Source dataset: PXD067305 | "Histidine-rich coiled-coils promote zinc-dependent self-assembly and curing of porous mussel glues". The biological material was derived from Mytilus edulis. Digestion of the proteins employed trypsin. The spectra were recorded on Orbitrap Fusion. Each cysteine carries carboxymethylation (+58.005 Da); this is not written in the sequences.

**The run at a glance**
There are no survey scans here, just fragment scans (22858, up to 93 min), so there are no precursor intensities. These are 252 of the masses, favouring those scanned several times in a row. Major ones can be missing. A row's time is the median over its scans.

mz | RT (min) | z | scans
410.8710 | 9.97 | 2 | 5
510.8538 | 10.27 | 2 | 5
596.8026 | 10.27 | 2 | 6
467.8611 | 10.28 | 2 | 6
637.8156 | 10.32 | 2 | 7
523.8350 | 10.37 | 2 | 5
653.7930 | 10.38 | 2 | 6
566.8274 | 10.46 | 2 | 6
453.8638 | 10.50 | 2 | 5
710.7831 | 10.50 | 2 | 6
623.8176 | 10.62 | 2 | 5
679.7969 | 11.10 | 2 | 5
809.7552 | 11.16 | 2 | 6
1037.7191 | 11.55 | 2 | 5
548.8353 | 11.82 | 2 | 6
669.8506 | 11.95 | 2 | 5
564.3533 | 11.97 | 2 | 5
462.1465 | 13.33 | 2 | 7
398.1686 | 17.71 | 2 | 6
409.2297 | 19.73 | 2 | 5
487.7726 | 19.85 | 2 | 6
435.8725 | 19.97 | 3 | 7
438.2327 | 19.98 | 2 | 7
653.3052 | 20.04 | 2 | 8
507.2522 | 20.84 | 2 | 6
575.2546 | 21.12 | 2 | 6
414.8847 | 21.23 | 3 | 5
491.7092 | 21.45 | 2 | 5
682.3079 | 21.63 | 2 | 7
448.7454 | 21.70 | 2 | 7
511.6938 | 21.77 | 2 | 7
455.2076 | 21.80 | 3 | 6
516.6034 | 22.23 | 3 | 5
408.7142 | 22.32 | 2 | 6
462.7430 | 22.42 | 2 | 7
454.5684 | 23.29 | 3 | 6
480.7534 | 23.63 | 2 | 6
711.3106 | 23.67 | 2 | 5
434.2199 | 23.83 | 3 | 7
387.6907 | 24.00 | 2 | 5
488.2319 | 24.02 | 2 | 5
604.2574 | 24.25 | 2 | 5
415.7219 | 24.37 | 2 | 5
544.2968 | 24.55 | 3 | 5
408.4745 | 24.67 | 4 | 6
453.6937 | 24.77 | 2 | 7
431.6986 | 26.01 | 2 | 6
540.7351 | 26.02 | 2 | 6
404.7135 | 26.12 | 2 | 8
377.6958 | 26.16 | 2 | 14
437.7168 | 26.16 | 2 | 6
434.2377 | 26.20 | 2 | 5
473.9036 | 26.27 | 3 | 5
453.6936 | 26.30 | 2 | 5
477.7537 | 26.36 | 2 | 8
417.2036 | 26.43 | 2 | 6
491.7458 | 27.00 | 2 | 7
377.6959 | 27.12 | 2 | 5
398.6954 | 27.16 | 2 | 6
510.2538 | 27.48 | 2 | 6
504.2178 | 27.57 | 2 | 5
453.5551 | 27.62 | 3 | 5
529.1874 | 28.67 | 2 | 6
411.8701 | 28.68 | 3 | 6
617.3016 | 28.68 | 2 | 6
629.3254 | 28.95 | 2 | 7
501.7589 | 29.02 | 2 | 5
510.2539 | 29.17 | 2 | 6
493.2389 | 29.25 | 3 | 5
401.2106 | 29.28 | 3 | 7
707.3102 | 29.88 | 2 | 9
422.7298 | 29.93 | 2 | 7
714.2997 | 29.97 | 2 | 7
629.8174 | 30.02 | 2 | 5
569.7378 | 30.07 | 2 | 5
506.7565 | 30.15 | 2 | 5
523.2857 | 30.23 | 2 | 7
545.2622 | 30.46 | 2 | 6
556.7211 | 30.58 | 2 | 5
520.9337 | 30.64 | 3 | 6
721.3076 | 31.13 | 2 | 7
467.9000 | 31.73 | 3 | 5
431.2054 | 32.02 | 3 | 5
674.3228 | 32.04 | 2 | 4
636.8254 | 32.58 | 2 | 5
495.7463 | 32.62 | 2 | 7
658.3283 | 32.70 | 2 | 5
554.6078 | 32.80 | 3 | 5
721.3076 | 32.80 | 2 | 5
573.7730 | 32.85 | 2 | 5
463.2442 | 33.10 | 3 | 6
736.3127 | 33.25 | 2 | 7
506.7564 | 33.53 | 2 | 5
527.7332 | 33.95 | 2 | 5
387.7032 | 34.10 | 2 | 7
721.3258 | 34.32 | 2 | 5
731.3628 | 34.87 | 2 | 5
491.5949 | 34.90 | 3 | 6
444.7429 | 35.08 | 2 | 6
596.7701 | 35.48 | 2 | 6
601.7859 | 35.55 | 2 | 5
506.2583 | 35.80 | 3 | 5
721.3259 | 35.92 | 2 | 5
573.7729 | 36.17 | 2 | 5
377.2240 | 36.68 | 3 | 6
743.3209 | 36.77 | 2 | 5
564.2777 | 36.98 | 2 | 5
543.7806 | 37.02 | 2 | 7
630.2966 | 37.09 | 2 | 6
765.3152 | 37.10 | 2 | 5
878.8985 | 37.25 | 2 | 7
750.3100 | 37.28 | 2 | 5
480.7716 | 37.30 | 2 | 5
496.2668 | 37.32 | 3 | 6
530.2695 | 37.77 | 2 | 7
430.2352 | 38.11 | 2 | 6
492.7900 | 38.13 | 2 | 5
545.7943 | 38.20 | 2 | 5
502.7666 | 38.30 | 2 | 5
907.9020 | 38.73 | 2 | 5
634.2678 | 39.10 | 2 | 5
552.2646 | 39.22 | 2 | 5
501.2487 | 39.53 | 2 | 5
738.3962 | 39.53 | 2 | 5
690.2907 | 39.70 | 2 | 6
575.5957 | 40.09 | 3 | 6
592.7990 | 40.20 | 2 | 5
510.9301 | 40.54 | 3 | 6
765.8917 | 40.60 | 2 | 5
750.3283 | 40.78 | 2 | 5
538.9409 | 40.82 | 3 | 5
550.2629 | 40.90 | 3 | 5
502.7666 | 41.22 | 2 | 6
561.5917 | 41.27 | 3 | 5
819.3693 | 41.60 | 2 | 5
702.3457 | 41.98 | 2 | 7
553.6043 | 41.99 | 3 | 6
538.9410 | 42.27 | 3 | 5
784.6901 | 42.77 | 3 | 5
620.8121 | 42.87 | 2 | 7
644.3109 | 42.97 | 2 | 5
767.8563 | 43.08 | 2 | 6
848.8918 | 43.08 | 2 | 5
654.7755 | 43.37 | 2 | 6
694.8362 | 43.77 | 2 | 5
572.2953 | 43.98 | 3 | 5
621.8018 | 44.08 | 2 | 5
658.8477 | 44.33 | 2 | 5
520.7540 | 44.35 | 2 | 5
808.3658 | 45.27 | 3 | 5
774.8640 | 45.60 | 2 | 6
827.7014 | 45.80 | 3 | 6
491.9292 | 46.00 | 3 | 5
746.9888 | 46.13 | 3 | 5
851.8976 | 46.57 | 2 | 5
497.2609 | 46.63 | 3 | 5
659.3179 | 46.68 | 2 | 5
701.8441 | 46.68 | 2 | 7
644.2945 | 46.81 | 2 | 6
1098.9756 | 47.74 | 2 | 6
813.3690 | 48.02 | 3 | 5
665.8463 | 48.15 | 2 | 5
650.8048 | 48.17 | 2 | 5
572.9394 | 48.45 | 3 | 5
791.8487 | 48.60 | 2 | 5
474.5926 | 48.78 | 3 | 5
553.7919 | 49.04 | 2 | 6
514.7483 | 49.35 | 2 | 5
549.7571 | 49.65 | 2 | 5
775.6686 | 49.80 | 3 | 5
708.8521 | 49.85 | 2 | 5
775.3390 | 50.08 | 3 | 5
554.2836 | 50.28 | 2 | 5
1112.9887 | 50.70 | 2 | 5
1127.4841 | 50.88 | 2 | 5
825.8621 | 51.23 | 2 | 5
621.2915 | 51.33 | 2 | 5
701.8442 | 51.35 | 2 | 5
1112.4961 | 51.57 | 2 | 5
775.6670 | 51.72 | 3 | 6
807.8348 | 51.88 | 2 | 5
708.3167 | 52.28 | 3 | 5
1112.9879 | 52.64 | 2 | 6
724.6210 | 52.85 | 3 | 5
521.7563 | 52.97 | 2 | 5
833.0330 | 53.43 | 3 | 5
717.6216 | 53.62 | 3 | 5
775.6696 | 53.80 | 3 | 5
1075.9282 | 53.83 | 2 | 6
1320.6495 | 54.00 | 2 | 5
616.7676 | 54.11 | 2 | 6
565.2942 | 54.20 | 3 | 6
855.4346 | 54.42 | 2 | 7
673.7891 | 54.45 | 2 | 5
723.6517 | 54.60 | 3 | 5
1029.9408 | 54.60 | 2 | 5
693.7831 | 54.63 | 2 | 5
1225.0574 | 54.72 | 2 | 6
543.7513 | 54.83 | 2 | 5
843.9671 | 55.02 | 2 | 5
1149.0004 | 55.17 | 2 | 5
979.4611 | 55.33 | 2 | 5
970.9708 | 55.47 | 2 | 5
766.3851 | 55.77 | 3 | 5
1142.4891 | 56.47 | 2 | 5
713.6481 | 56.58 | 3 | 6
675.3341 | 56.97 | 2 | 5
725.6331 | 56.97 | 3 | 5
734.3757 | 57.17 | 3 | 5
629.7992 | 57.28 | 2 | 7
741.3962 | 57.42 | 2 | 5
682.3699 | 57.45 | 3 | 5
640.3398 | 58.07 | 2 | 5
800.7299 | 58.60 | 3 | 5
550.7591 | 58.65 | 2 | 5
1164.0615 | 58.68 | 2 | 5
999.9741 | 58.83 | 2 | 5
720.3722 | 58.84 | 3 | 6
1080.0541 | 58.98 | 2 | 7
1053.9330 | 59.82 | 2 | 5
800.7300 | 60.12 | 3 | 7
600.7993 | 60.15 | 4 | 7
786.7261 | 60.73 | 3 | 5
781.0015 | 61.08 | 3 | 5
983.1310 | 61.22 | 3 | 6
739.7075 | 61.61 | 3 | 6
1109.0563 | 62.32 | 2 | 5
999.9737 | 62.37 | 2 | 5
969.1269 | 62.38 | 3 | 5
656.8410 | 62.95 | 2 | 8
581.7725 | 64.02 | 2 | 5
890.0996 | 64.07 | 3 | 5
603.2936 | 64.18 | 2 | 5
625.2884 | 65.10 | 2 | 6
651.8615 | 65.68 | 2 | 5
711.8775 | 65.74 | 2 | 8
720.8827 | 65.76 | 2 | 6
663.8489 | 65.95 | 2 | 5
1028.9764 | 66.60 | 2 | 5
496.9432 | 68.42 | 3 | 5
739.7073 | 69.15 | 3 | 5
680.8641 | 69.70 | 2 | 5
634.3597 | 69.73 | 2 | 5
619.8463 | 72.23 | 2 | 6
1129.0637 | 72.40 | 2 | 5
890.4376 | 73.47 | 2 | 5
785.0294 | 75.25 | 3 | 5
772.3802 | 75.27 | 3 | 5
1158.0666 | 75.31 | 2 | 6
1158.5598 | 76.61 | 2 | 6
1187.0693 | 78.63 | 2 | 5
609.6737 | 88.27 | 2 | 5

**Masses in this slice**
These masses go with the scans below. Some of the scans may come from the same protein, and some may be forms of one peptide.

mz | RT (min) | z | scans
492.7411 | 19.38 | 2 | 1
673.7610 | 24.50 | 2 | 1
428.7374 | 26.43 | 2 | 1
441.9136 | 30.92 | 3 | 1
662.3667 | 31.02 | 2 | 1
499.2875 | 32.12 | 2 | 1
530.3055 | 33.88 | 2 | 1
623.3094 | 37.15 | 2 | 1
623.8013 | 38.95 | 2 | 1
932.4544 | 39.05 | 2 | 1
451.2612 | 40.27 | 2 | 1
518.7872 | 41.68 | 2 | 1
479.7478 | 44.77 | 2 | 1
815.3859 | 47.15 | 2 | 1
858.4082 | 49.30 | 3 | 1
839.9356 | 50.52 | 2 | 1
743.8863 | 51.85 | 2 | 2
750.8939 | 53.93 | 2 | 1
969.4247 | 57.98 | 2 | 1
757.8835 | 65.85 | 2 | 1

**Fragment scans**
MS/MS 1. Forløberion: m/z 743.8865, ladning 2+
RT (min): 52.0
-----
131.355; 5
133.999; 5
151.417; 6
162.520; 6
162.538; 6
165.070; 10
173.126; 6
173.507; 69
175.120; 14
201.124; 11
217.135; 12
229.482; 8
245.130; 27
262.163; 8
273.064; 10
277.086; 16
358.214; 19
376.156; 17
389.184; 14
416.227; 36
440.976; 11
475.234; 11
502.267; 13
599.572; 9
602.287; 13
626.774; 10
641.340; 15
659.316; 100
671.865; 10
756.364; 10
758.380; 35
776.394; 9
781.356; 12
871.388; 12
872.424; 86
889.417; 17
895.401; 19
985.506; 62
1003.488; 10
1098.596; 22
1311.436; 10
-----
Fragment assignments:
  175.120 y1 +R
  416.227 y4 +PSG
  602.287 y6 +GE
  659.316 y7 +G
  758.380 y8 +V
  872.424 y9 +N
  985.506 y10 +L
  1098.596 y11 +L
  671.865 y13(2+) +PF
  389.184 b4
  502.267 b5 +L
  217.135 internal PF-CO
  245.130 internal PF
  358.214 internal PFL
Candidates, best first:
1) GSPFLLNVGGEPSGR (high, 99%)

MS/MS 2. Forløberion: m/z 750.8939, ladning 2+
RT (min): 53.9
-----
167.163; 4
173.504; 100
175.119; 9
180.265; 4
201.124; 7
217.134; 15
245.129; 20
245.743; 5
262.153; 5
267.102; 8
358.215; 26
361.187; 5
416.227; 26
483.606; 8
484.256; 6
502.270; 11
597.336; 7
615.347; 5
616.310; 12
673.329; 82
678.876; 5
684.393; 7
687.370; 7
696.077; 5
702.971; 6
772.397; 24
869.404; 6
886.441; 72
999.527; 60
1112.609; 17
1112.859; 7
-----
Against scan 1, this peptide measures about 14.01 Da heavier. Recurring here: that scan's b5, y1 and y4. Shifted by that mass: scan 1's y6 to 616.310, y7 to 673.329, y8 to 772.397, y9 to 886.441, y10 to 999.527.
Fragment assignments:
  175.119 y1 +R
  416.227 y4 +PSG
  616.310 y6 +GE[Methyl]
  673.329 y7 +G
  772.397 y8 +V
  886.441 y9 +N
  999.527 y10 +L
  1112.609 y11 +L
  678.876 y13(2+) +PF
  502.270 b5
  615.347 b6 +L
  484.256 b5-H2O
  597.336 b6-H2O
  217.134 internal PF-CO
  245.129 internal PF
  358.215 internal PFL
Candidates, best first:
1) GSPFLLNVGGE[Methyl]PSGR (fairly high, 90%)

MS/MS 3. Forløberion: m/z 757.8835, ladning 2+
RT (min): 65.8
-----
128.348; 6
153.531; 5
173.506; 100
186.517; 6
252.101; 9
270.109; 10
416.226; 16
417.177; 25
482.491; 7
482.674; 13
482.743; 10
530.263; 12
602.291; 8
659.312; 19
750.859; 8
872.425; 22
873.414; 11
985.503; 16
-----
Compared with scan 1, this peptide measures about 27.99 Da heavier. The peaks in common include scan 1's y4, y6, y7, y9 and y10. Shifted by that mass: that scan's b4 to 417.177, b5 to 530.263.
Fragment assignments:
  416.226 y4
  602.291 y6 +GE
  659.312 y7 +G
  872.425 y9 +NV
  985.503 y10 +L
  270.109 b3 +[Formyl]-GSP
  417.177 b4 +F
  530.263 b5 +L
  252.101 b3-H2O
Candidates, best first:
1) [Formyl]-GSPFLLNVGGEPSGR (medium, 75%)
2) GS[Formyl]PFLLNVGGEPSGR (very low, 10%)
The fragments leave the site open.

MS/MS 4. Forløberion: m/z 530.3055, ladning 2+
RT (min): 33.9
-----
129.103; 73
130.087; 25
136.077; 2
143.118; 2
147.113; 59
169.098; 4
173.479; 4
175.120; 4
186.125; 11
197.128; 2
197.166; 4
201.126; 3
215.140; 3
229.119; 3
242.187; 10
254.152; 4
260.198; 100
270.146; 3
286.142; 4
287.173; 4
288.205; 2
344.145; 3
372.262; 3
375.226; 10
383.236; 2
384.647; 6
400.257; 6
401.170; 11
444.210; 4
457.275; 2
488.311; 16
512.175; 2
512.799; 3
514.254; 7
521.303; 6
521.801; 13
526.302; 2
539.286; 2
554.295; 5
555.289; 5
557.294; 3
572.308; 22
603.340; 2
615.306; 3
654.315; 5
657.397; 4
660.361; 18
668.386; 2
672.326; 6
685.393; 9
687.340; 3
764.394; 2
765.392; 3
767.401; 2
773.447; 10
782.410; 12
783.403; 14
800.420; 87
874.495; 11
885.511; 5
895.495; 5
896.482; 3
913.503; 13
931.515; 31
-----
Fragment assignments:
  147.113 y1 +K
  260.198 y2 +I
  375.226 y3 +D
  488.311 y4 +I
  603.340 y5 +D
  660.361 y6 +G
  773.447 y7 +L
  874.495 y8 +T
  931.515 y9 +G
  186.125 b2 +KG
  287.173 b3 +T
  400.257 b4 +L
  457.275 b5 +G
  572.308 b6 +D
  685.393 b7 +I
  800.420 b8 +D
  913.503 b9 +I
  129.103 y1-H2O
  130.087 y1-NH3
  242.187 y2-H2O
  169.098 b2-NH3
  270.146 b3-NH3
  554.295 b6-H2O
  782.410 b8-H2O
  895.495 b9-H2O
  896.482 b9-NH3
  372.262 a4
  657.397 a7
  885.511 a9
  521.303 precursor-H2O(2+)
  521.801 precursor-NH3(2+)
  197.128 internal TL-H2O
  201.126 internal DI-CO
  215.140 internal TL
  229.119 internal DI
  286.142 internal LGD
  344.145 internal DID
  401.170 internal GDID
Candidates, best first:
1) KGTLGDIDIK (high, 99%)

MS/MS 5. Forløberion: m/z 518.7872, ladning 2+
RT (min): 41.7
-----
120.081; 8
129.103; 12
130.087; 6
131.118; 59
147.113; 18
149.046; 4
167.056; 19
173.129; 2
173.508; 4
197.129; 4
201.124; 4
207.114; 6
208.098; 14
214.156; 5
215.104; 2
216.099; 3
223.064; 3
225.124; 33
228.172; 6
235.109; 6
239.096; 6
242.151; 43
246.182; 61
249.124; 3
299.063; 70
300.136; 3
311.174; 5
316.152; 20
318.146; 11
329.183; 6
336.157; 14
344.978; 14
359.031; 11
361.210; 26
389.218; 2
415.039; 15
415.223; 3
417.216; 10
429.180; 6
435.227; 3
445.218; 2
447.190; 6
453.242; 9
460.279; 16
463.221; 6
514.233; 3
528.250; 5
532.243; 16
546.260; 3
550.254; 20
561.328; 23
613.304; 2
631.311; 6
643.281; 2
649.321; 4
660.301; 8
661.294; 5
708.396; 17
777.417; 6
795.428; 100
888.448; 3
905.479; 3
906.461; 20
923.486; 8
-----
Fragment assignments:
  147.113 y1 +K
  246.182 y2 +V
  361.210 y3 +D
  460.279 y4 +V
  561.328 y5 +T
  708.396 y6 +F
  795.428 y7 +S
  923.486 y8 +Q
  242.151 b2 +LQ
  329.183 b3 +S
  129.103 y1-H2O
  130.087 y1-NH3
  228.172 y2-H2O
  777.417 y7-H2O
  905.479 y8-H2O
  906.461 y8-NH3
  453.242 y8-H2O(2+)
  225.124 b2-NH3
  311.174 b3-H2O
  214.156 a2
  173.129 internal TV-CO
  201.124 internal TV
  207.114 internal SF-CO
  215.104 internal VD
  216.099 internal QS
  235.109 internal SF
  249.124 internal FT
  316.152 internal TVD
  318.146 internal SFT-H2O
  336.157 internal SFT
  415.223 internal TVDV
  435.227 internal SFTV
  463.221 internal FTVD
  120.081 immonium F
Candidates, best first:
1) LQSFTVDVK (high, 99%)

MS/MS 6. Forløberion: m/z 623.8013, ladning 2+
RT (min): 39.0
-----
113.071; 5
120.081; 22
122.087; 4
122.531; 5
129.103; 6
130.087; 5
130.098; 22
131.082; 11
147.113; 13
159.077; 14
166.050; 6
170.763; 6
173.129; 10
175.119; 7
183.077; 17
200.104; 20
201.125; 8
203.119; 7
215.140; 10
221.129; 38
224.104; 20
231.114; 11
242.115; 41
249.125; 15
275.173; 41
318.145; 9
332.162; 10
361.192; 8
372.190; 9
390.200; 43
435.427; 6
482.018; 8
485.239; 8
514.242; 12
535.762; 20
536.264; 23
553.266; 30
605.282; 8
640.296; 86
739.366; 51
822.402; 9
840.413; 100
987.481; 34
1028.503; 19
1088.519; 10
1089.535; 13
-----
Fragment assignments:
  147.113 y1 +K
  275.173 y3 +GA
  390.200 y4 +N[Deamidated]
  553.266 y5 +Y
  640.296 y6 +S
  739.366 y7 +V
  840.413 y8 +T
  987.481 y9 +F
  159.077 b2 +AS
  129.103 y1-H2O
  130.087 y1-NH3
  201.125 y2-NH3
  372.190 y4-H2O
  822.402 y8-H2O
  485.239 y9-H2O(2+)
  535.762 y10-H2O(2+)
  242.115 b3-H2O
  131.082 a2
  221.129 internal TF-CO
  231.114 internal TF-H2O
  249.125 internal TF
  120.081 immonium F
  536.264 y10-H2O(2+) 13C
Candidates, best first:
1) ASTFTVSYN[Deamidated]GAK (high, 99%)

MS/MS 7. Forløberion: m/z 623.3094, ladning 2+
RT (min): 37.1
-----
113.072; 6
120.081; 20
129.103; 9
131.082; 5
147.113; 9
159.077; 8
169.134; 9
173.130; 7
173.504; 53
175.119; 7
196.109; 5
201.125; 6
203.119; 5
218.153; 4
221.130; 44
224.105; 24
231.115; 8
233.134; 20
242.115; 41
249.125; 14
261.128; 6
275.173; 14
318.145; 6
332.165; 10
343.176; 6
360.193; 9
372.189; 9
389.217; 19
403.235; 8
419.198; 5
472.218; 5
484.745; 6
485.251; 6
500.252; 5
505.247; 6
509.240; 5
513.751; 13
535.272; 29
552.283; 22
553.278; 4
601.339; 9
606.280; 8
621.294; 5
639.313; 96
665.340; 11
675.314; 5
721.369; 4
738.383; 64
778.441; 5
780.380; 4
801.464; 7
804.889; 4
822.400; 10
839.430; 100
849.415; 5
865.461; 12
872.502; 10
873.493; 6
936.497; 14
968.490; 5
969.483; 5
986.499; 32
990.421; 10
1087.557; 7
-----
Relative to scan 6, this peptide measures about 0.98 Da lighter. Shared peaks include scan 6's b2, y1 and y3. Shifted by that mass: that scan's y4 to 389.217, y5 to 552.283, y6 to 639.313, y7 to 738.383, y8 to 839.430.
Fragment assignments:
  147.113 y1 +K
  218.153 y2 +A
  275.173 y3 +G
  389.217 y4 +N
  552.283 y5 +Y
  639.313 y6 +S
  738.383 y7 +V
  839.430 y8 +T
  986.499 y9 +F
  1087.557 y10 +T
  159.077 b2 +AS
  129.103 y1-H2O
  201.125 y2-NH3
  372.189 y4-NH3
  822.400 y8-NH3
  968.490 y9-H2O
  969.483 y9-NH3
  484.745 y9-H2O(2+)
  535.272 y10-H2O(2+)
  242.115 b3-H2O
  131.082 a2
  221.130 internal TF-CO
  231.115 internal TF-H2O
  249.125 internal TF
  120.081 immonium F
  485.251 y9-H2O(2+) 13C
Candidates, best first:
1) ASTFTVSYNGAK (high, 99%)

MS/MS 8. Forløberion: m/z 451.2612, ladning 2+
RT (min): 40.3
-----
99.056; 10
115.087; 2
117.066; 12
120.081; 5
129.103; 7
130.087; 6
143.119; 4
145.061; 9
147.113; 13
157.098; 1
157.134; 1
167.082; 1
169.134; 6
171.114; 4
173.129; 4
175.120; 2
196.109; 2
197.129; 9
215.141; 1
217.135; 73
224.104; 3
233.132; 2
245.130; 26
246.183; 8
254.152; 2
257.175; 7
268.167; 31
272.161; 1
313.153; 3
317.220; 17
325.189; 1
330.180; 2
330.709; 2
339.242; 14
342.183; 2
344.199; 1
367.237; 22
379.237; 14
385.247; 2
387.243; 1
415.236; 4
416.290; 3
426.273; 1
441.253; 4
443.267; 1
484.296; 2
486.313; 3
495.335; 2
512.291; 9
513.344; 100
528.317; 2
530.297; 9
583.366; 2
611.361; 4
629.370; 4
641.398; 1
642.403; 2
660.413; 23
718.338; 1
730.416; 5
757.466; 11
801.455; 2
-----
Fragment assignments:
  147.113 y1 +K
  246.183 y2 +V
  317.220 y3 +A
  416.290 y4 +V
  513.344 y5 +P
  257.175 y5(2+)
  660.413 y6 +F
  330.709 y6(2+)
  757.466 y7 +P
  379.237 y7(2+)
  145.061 b2 +GS
  129.103 y1-H2O
  130.087 y1-NH3
  224.104 b3-H2O
  117.066 a2
  143.119 internal VA-CO
  169.134 internal PV-CO
  171.114 internal VA
  197.129 internal PV
  217.135 internal PF-CO
  245.130 internal PF
  268.167 internal PVA
  342.183 internal PFP
  344.199 internal FPV
  367.237 internal PVAV
  415.236 internal FPVA
  441.253 internal PFPV
  512.291 internal PFPVA
  611.361 internal PFPVAV
  120.081 immonium F
Candidates, best first:
1) GSPFPVAVK (high, 99%)

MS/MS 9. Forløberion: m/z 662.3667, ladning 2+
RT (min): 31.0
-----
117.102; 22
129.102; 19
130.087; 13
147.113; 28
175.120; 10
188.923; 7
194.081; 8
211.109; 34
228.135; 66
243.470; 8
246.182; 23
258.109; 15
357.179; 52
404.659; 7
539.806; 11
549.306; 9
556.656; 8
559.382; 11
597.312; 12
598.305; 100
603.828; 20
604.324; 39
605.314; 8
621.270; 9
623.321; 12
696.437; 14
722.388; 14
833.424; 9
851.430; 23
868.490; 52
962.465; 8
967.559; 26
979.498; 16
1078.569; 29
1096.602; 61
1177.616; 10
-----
Fragment assignments:
  147.113 y1 +K
  246.182 y2 +V
  559.382 y5 +TLV
  696.437 y6 +H
  868.490 y8 +GD
  967.559 y9 +V
  1096.602 y10 +E
  228.135 b2 +VQ
  357.179 b3 +E
  1177.616 b11
  129.102 y1-H2O
  130.087 y1-NH3
  603.828 y11-H2O(2+)
  604.324 y11-NH3(2+)
  211.109 b2-NH3
  962.465 b9-NH3
  258.109 internal QE
Candidates, best first:
1) VQEVGDHTLVVK (high, 99%)

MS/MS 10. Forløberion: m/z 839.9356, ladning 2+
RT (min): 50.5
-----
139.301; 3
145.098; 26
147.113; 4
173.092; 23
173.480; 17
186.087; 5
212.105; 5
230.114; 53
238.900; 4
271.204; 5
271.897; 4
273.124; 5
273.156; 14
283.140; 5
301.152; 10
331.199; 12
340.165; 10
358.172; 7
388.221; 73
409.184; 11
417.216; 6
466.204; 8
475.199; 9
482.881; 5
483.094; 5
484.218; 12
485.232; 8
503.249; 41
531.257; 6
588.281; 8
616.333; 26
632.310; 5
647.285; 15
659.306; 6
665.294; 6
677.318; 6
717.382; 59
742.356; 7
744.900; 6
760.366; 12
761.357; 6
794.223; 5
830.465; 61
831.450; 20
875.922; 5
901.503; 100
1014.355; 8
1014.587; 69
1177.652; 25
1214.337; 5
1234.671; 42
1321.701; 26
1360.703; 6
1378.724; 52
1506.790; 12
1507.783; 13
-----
Fragment assignments:
  147.113 y1 +K
  331.199 y3 +PS
  388.221 y4 +G
  503.249 y5 +D
  616.333 y6 +I
  717.382 y7 +T
  830.465 y8 +L
  901.503 y9 +A
  1014.587 y10 +L
  1177.652 y11 +Y
  1234.671 y12 +G
  1321.701 y13 +S
  1378.724 y14 +G
  1506.790 y16 +GA
  173.092 b2 +TA
  230.114 b3 +G
  301.152 b4 +A
  358.172 b5 +G
  665.294 b8 +SGY
  485.232 y5-H2O
  1360.703 y14-H2O
  212.105 b3-H2O
  283.140 b4-H2O
  340.165 b5-H2O
  484.218 b7-H2O
  647.285 b8-H2O
  760.366 b9-H2O
  145.098 a2
  273.156 a4
  186.087 internal GAG
  1507.783 y16 13C
Candidates, best first:
1) TAGAGSGYLALTIDGPSK (high, 99%)

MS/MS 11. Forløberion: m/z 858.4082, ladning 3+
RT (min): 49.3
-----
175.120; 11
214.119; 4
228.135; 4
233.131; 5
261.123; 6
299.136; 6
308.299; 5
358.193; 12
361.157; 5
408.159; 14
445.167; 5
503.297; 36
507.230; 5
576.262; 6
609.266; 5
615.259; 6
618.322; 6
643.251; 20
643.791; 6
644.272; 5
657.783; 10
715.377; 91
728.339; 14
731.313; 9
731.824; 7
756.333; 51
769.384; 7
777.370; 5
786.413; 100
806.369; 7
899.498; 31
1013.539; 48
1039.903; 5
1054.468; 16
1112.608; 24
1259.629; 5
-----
Fragment assignments:
  175.120 y1 +R
  503.297 y5
  618.322 y6 +D
  715.377 y7 +P
  358.193 y7(2+)
  786.413 y8 +A
  899.498 y9 +I
  1013.539 y10 +N
  1112.608 y11 +V
  643.251 b5
  756.333 b6 +I
  1054.468 b9 +PNS
  576.262 b10(2+) +P
  731.313 b12(2+) +YM[Oxidation]
  769.384 y8-NH3
  615.259 a5
  728.339 a6
  214.119 internal VN
  228.135 internal NI
  233.131 internal PY-CO
  261.123 internal PY
  299.136 internal PNS
  361.157 internal M[Oxidation]VN
  408.159 internal PYM[Oxidation]
  507.230 internal PYM[Oxidation]V
Candidates, best first:
1) FNDEHIPNSPYM[Oxidation]VNIAPDSGLAR (high, 99%)

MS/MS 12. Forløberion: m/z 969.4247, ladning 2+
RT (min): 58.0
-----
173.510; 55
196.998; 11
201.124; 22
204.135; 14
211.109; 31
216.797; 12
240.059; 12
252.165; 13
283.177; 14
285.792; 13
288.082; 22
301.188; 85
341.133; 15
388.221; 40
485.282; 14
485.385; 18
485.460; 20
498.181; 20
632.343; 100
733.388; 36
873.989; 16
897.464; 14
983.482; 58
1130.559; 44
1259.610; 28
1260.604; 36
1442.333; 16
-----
Fragment assignments:
  204.135 y2 +GK
  301.188 y3 +P
  388.221 y4 +S
  632.343 y6 +PF
  733.388 y7 +T
  983.482 y9 +SY
  1130.559 y10 +F
  1259.610 y11 +E
  283.177 y3-H2O
  211.109 b2-H2O
  498.181 b5-H2O
  201.124 a2
  288.082 internal DDG
  1260.604 y11 13C
Candidates, best first:
1) EVDDGYEFSYTPFSPGK (high, 99%)

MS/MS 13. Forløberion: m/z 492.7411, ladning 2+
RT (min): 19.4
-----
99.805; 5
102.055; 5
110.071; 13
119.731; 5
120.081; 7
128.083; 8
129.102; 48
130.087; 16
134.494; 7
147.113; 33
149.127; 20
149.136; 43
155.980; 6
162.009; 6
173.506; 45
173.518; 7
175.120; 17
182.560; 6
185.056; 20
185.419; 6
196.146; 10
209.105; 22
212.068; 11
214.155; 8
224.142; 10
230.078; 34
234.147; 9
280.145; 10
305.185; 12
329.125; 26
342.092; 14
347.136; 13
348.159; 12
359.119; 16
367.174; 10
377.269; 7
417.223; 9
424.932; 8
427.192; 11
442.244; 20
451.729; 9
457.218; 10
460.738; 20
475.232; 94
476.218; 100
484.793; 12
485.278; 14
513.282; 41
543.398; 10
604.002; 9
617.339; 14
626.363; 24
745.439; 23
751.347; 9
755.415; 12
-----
Fragment assignments:
  147.113 y1 +K
  234.147 y2 +S
  305.185 y3 +A
  442.244 y4 +H
  513.282 y5 +A
  626.363 y6 +L
  755.415 y7 +E
  230.078 b2 +DN
  359.119 b3 +E
  751.347 b7
  129.102 y1-H2O
  130.087 y1-NH3
  212.068 b2-H2O
  342.092 b3-NH3
  367.174 b7-H2O(2+)
  280.145 internal AHA
  102.055 immonium E
  110.071 immonium H
Candidates, best first:
1) DNELAHASK (high, 99%)

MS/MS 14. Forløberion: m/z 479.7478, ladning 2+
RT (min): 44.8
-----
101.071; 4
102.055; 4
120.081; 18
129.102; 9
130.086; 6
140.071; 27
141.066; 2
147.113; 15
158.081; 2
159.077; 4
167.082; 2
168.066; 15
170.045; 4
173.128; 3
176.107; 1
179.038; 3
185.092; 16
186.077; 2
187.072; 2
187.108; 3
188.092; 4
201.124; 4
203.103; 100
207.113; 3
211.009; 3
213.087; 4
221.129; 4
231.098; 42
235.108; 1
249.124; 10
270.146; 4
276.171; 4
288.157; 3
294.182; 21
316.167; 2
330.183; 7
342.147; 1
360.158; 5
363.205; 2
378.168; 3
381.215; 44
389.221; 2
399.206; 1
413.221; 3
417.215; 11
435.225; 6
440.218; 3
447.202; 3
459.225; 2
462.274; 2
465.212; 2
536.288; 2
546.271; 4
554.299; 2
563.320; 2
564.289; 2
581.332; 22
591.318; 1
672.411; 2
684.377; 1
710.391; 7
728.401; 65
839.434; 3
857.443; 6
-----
Fragment assignments:
  147.113 y1 +K
  294.182 y2 +F
  381.215 y3 +S
  581.332 y5 +TV
  728.401 y6 +F
  857.443 y7 +E
  231.098 b2 +TE
  378.168 b3 +F
  129.102 y1-H2O
  130.086 y1-NH3
  276.171 y2-H2O
  363.205 y3-H2O
  462.274 y4-H2O
  563.320 y5-H2O
  710.391 y6-H2O
  839.434 y7-H2O
  213.087 b2-H2O
  360.158 b3-H2O
  203.103 a2
  173.128 internal TV-CO
  187.108 internal VS
  201.124 internal TV
  207.113 internal SF-CO
  221.129 internal FT-CO
  235.108 internal SF
  249.124 internal FT
  270.146 internal TVS-H2O
  288.157 internal TVS
  435.225 internal FTVS
  102.055 immonium E
  120.081 immonium F
Candidates, best first:
1) TEFTVSFK (high, 99%)

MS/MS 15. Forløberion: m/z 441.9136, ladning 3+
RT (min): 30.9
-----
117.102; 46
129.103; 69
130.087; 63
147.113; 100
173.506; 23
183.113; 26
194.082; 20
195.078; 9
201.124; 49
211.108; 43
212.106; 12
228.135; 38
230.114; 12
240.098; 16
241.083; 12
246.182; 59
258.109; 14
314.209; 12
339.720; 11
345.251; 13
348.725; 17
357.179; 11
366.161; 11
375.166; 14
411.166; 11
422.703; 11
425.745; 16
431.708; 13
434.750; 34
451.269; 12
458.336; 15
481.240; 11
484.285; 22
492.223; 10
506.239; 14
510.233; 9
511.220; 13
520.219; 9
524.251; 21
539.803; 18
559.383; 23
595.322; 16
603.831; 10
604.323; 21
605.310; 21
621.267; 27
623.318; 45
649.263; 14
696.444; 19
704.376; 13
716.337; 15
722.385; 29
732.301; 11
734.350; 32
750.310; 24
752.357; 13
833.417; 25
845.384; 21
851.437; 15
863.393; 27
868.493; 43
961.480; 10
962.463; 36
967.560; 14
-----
The same neutral mass as scan 9, at another charge and at about the same time. Recurring here: that scan's b2, b3, y1, y2, y5, y6, y8 and y9.
Fragment assignments:
  147.113 y1 +K
  246.182 y2 +V
  345.251 y3 +V
  458.336 y4 +L
  559.383 y5 +T
  696.444 y6 +H
  348.725 y6(2+)
  868.493 y8 +GD
  434.750 y8(2+)
  967.560 y9 +V
  484.285 y9(2+)
  228.135 b2 +VQ
  357.179 b3 +E
  129.103 y1-H2O
  130.087 y1-NH3
  339.720 y6-H2O(2+)
  425.745 y8-H2O(2+)
  539.803 y10-H2O(2+)
  603.831 y11-H2O(2+)
  604.323 y11-NH3(2+)
  211.108 b2-NH3
  961.480 b9-H2O
  962.463 b9-NH3
  481.240 b9-H2O(2+)
  230.114 internal QE-CO
  240.098 internal QE-H2O
  258.109 internal QE
  314.209 internal TLV
  411.166 internal GDHT
  451.269 internal HTLV
Candidates, best first:
1) VQEVGDHTLVVK (high, 99%)

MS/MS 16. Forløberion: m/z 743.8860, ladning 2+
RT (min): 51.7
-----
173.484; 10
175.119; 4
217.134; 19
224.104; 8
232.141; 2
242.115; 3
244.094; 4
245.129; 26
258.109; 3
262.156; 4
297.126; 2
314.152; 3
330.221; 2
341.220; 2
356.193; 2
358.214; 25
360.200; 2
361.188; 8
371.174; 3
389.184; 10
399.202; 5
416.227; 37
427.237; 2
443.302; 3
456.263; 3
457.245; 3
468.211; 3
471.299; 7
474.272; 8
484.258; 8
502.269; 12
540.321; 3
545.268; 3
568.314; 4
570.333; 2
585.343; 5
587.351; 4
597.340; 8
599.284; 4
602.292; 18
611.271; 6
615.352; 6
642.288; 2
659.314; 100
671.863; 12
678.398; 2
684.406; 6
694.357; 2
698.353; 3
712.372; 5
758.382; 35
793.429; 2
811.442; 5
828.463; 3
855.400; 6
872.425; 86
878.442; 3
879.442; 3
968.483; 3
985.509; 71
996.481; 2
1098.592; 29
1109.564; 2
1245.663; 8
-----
Same precursor as scan 1 and at about the same time. Recurring here: scan 1's y4, y6, y7, y8, y9, y10, y11 and y13(2+).
Fragment assignments:
  175.119 y1 +R
  232.141 y2 +G
  416.227 y4 +PS
  545.268 y5 +E
  602.292 y6 +G
  659.314 y7 +G
  758.382 y8 +V
  872.425 y9 +N
  985.509 y10 +L
  1098.592 y11 +L
  1245.663 y12 +F
  671.863 y13(2+) +P
  242.115 b3 +GSP
  389.184 b4 +F
  502.269 b5 +L
  615.352 b6 +L
  828.463 b8 +NV
  399.202 y4-NH3
  642.288 y7-NH3
  855.400 y9-NH3
  968.483 y10-NH3
  224.104 b3-H2O
  371.174 b4-H2O
  484.258 b5-H2O
  597.340 b6-H2O
  712.372 b7-NH3
  811.442 b8-NH3
  361.188 a4
  474.272 a5
  217.134 internal PF-CO
  244.094 internal GGE
  245.129 internal PF
  341.220 internal LLN
  358.214 internal PFL
  471.299 internal PFLL
  585.343 internal PFLLN
  684.406 internal PFLLNV
Candidates, best first:
1) GSPFLLNVGGEPSGR (high, 99%)

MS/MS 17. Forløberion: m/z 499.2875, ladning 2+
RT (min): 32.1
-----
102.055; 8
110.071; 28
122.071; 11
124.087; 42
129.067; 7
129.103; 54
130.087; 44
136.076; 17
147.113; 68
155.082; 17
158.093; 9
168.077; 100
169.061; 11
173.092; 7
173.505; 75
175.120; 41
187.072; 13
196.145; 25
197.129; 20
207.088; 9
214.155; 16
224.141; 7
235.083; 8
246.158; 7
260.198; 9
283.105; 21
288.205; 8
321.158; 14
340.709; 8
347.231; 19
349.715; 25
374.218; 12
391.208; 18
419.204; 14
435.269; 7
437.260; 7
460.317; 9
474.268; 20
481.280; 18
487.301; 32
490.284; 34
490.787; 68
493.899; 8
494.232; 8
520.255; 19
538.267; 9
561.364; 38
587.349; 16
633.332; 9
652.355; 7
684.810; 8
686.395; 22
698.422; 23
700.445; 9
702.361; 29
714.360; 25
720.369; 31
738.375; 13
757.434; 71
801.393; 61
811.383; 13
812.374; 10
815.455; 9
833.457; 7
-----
Fragment assignments:
  147.113 y1 +K
  260.198 y2 +I
  347.231 y3 +S
  460.317 y4 +L
  561.364 y5 +T
  698.422 y6 +H
  349.715 y6(2+)
  187.072 b2 +EG
  538.267 b5 +LHT
  738.375 b7 +LS
  129.103 y1-H2O
  130.087 y1-NH3
  340.709 y6-H2O(2+)
  169.061 b2-H2O
  419.204 b4-H2O
  520.255 b5-H2O
  633.332 b6-H2O
  720.369 b7-H2O
  833.457 b8-H2O
  102.055 a1
  490.284 precursor-H2O(2+)
  110.071 immonium H
Candidates, best first:
1) EGLHTLSIK (high, 99%)

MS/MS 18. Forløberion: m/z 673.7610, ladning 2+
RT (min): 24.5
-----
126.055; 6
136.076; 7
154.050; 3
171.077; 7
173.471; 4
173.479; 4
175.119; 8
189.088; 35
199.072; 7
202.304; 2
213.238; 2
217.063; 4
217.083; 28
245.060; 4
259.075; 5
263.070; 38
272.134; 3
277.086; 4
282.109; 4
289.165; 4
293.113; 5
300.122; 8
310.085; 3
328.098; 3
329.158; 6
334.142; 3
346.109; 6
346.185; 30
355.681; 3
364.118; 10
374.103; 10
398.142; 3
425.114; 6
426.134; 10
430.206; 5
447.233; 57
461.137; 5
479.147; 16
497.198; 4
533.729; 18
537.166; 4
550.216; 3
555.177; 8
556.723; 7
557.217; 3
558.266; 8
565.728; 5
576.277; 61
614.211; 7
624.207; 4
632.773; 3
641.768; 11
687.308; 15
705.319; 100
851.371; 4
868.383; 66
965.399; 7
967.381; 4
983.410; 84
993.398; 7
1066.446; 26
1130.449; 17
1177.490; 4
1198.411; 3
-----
Fragment assignments:
  175.119 y1 +R
  289.165 y2 +N
  346.185 y3 +G
  447.233 y4 +T
  576.277 y5 +E
  705.319 y6 +E
  868.383 y7 +Y
  983.410 y8 +D
  1130.449 y9 +M[Oxidation]
  565.728 y9(2+)
  217.083 b2 +SE
  364.118 b3 +M[Oxidation]
  479.147 b4 +D
  272.134 y2-NH3
  329.158 y3-NH3
  430.206 y4-NH3
  558.266 y5-H2O
  687.308 y6-H2O
  965.399 y8-H2O
  1066.446 y9-CH4SO
  533.729 y9-CH4SO(2+)
  556.723 y9-H2O(2+)
  557.217 y9-NH3(2+)
  199.072 b2-H2O
  300.122 b3-CH4SO
  346.109 b3-H2O
  461.137 b4-H2O
  189.088 a2
  641.768 precursor-CH4SO(2+)
  259.075 internal EM[Oxidation]-H2O
  263.070 internal M[Oxidation]D
  277.086 internal EM[Oxidation]
  293.113 internal YE
  426.134 internal M[Oxidation]DY
  555.177 internal EM[Oxidation]DY
  136.076 immonium Y
Candidates, best first:
1) SEM[Oxidation]DYEETGNR (high, 99%)

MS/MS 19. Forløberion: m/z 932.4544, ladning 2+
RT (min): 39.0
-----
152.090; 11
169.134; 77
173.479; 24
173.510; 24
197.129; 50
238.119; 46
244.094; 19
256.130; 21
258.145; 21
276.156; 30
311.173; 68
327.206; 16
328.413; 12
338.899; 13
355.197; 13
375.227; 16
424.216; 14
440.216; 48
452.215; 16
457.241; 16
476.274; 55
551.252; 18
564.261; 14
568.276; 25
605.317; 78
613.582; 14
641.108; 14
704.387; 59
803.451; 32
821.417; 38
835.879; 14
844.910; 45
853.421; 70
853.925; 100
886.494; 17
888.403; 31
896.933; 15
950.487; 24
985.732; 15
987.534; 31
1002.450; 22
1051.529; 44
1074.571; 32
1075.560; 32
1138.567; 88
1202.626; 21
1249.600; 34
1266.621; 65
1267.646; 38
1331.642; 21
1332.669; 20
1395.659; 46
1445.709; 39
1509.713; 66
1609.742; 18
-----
Fragment assignments:
  276.156 y2 +EK
  375.227 y3 +V
  476.274 y4 +T
  605.317 y5 +E
  704.387 y6 +V
  803.451 y7 +V
  950.487 y8 +M[Oxidation]
  1051.529 y9 +T
  1138.567 y10 +S
  1266.621 y11 +Q
  1395.659 y12 +E
  1509.713 y13 +N
  853.421 y15(2+) +PV
  896.933 y16(2+) +S
  256.130 b3 +ASP
  355.197 b4 +V
  258.145 y2-H2O
  886.494 y8-CH4SO
  987.534 y9-CH4SO
  1074.571 y10-CH4SO
  1202.626 y11-CH4SO
  1249.600 y11-NH3
  1445.709 y13-CH4SO
  821.417 y15-CH4SO(2+)
  844.910 y15-NH3(2+)
  238.119 b3-H2O
  452.215 b5-NH3
  327.206 a4
  169.134 internal PV-CO
  197.129 internal PV
  244.094 internal NE
  311.173 internal PVN
  440.216 internal PVNE
  568.276 internal PVNEQ
  853.925 y15(2+) 13C
Candidates, best first:
1) ASPVNEQSTM[Oxidation]VVETVEK (high, 99%)

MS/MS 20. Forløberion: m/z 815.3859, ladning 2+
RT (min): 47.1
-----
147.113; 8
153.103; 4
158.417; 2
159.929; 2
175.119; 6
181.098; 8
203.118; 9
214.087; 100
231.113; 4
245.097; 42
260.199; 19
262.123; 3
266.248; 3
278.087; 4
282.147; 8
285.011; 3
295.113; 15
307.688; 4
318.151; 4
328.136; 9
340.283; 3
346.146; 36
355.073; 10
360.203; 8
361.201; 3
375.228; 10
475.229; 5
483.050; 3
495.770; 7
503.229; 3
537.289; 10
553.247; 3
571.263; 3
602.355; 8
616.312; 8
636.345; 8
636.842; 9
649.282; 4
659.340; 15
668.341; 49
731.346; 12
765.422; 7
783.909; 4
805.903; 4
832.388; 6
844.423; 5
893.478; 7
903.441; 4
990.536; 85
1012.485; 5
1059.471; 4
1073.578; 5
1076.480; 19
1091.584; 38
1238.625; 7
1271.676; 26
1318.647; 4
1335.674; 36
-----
Fragment assignments:
  147.113 y1 +K
  260.199 y2 +I
  375.228 y3 +D
  602.355 y5 +NI
  765.422 y6 +Y
  893.478 y8 +GA
  990.536 y9 +P
  495.770 y9(2+)
  1091.584 y10 +T
  1238.625 y11 +M[Oxidation]
  1335.674 y12 +P
  668.341 y12(2+)
  295.113 b2 +FM[Oxidation]
  1073.578 y10-H2O
  537.289 y10-H2O(2+)
  1271.676 y12-CH4SO
  1318.647 y12-NH3
  636.345 y12-CH4SO(2+)
  659.340 y12-H2O(2+)
  245.097 internal M[Oxidation]P
  328.136 internal PM[Oxidation]T-H2O
  346.146 internal PM[Oxidation]T
  503.229 internal PGAYN
  571.263 internal PM[Oxidation]TPGA
  616.312 internal PGAYNI
  636.842 y12-CH4SO(2+) 13C
Candidates, best first:
1) FM[Oxidation]PM[Oxidation]TPGAYNIDIK (high, 99%)

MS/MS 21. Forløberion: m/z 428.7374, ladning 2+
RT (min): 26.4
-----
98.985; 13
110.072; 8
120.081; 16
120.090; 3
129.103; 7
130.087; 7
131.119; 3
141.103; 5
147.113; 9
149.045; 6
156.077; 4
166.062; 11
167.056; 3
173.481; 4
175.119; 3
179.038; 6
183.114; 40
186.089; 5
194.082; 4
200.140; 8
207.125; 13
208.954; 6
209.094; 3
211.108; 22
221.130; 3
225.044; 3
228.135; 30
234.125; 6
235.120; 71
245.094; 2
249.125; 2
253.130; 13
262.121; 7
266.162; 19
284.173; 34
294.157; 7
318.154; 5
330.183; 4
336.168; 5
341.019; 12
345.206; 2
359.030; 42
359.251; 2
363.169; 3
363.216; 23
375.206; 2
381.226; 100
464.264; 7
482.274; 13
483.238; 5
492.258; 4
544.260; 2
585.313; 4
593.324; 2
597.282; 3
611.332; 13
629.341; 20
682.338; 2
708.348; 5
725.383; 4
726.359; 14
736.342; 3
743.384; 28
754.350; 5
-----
Fragment assignments:
  147.113 y1 +K
  284.173 y2 +H
  381.226 y3 +P
  482.274 y4 +T
  629.341 y5 +F
  743.384 y6 +N
  228.135 b2 +LN
  375.206 b3 +F
  129.103 y1-H2O
  130.087 y1-NH3
  266.162 y2-H2O
  363.216 y3-H2O
  464.264 y4-H2O
  611.332 y5-H2O
  725.383 y6-H2O
  726.359 y6-NH3
  211.108 b2-NH3
  200.140 a2
  207.125 internal PH-CO
  221.130 internal FT-CO
  234.125 internal NF-CO
  235.120 internal PH
  249.125 internal FT
  262.121 internal NF
  336.168 internal TPH
  363.169 internal NFT
  483.238 internal FTPH
  110.072 immonium H
  120.081 immonium F
Candidates, best first:
1) LNFTPHK (high, 99%)

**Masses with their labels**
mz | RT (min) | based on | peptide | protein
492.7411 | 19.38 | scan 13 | DNELAHASK | FLNA (A0A8S3RF35)
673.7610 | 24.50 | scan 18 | SEM[Oxidation]DYEETGNR | FLNA (A0A8S3RF35)
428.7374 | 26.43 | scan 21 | LNFTPHK | FLNA (A0A8S3RF35)
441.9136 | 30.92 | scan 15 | VQEVGDHTLVVK | FLNA (A0A8S3RF35)
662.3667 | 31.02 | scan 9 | VQEVGDHTLVVK | FLNA (A0A8S3RF35)
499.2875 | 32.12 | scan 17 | EGLHTLSIK | FLNA (A0A8S3RF35)
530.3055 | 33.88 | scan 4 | KGTLGDIDIK | FLNA (A0A8S3RF35)
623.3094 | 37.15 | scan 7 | ASTFTVSYNGAK | FLNA (A0A8S3RF35)
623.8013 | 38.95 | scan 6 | ASTFTVSYN[Deamidated]GAK | FLNA (A0A8S3RF35)
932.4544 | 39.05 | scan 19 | ASPVNEQSTM[Oxidation]VVETVEK | FLNA (A0A8S3RF35)
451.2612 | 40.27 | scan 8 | GSPFPVAVK | FLNA (A0A8S3RF35)
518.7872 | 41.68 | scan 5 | LQSFTVDVK | FLNA (A0A8S3RF35)
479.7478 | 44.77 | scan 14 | TEFTVSFK | FLNA (A0A8S3RF35)
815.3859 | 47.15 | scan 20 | FM[Oxidation]PM[Oxidation]TPGAYNIDIK | FLNA (A0A8S3RF35)
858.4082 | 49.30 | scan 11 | FNDEHIPNSPYM[Oxidation]VNIAPDSGLAR | FLNA (A0A8S3RF35)
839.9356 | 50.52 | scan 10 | TAGAGSGYLALTIDGPSK | FLNA (A0A8S3RF35)
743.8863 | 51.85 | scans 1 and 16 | GSPFLLNVGGEPSGR | FLNA (A0A8S3RF35)
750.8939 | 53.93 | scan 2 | GSPFLLNVGGE[Methyl]PSGR | FLNA (A0A8S3RF35)
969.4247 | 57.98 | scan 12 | EVDDGYEFSYTPFSPGK | FLNA (A0A8S3RF35)
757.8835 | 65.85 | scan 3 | [Formyl]-GSPFLLNVGGEPSGR (site uncertain) | FLNA (A0A8S3RF35)

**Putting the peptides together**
- Scans 1, 2, 3, 4, 5, 6, 7, 8, 9, 10, 11, 12, 13, 14, 15, 16, 17, 18, 19, 20 and 21: 16 peptides of FLNA (MEDL_20938, A0A8S3RF35). These scans cover residues 48-57, 79-92, 187-204, 244-254, 281-295, 356-371, 467-489, 506-517, 608-625, 632-648, 676-692, 724-732 and 762-781 of its 797 residues.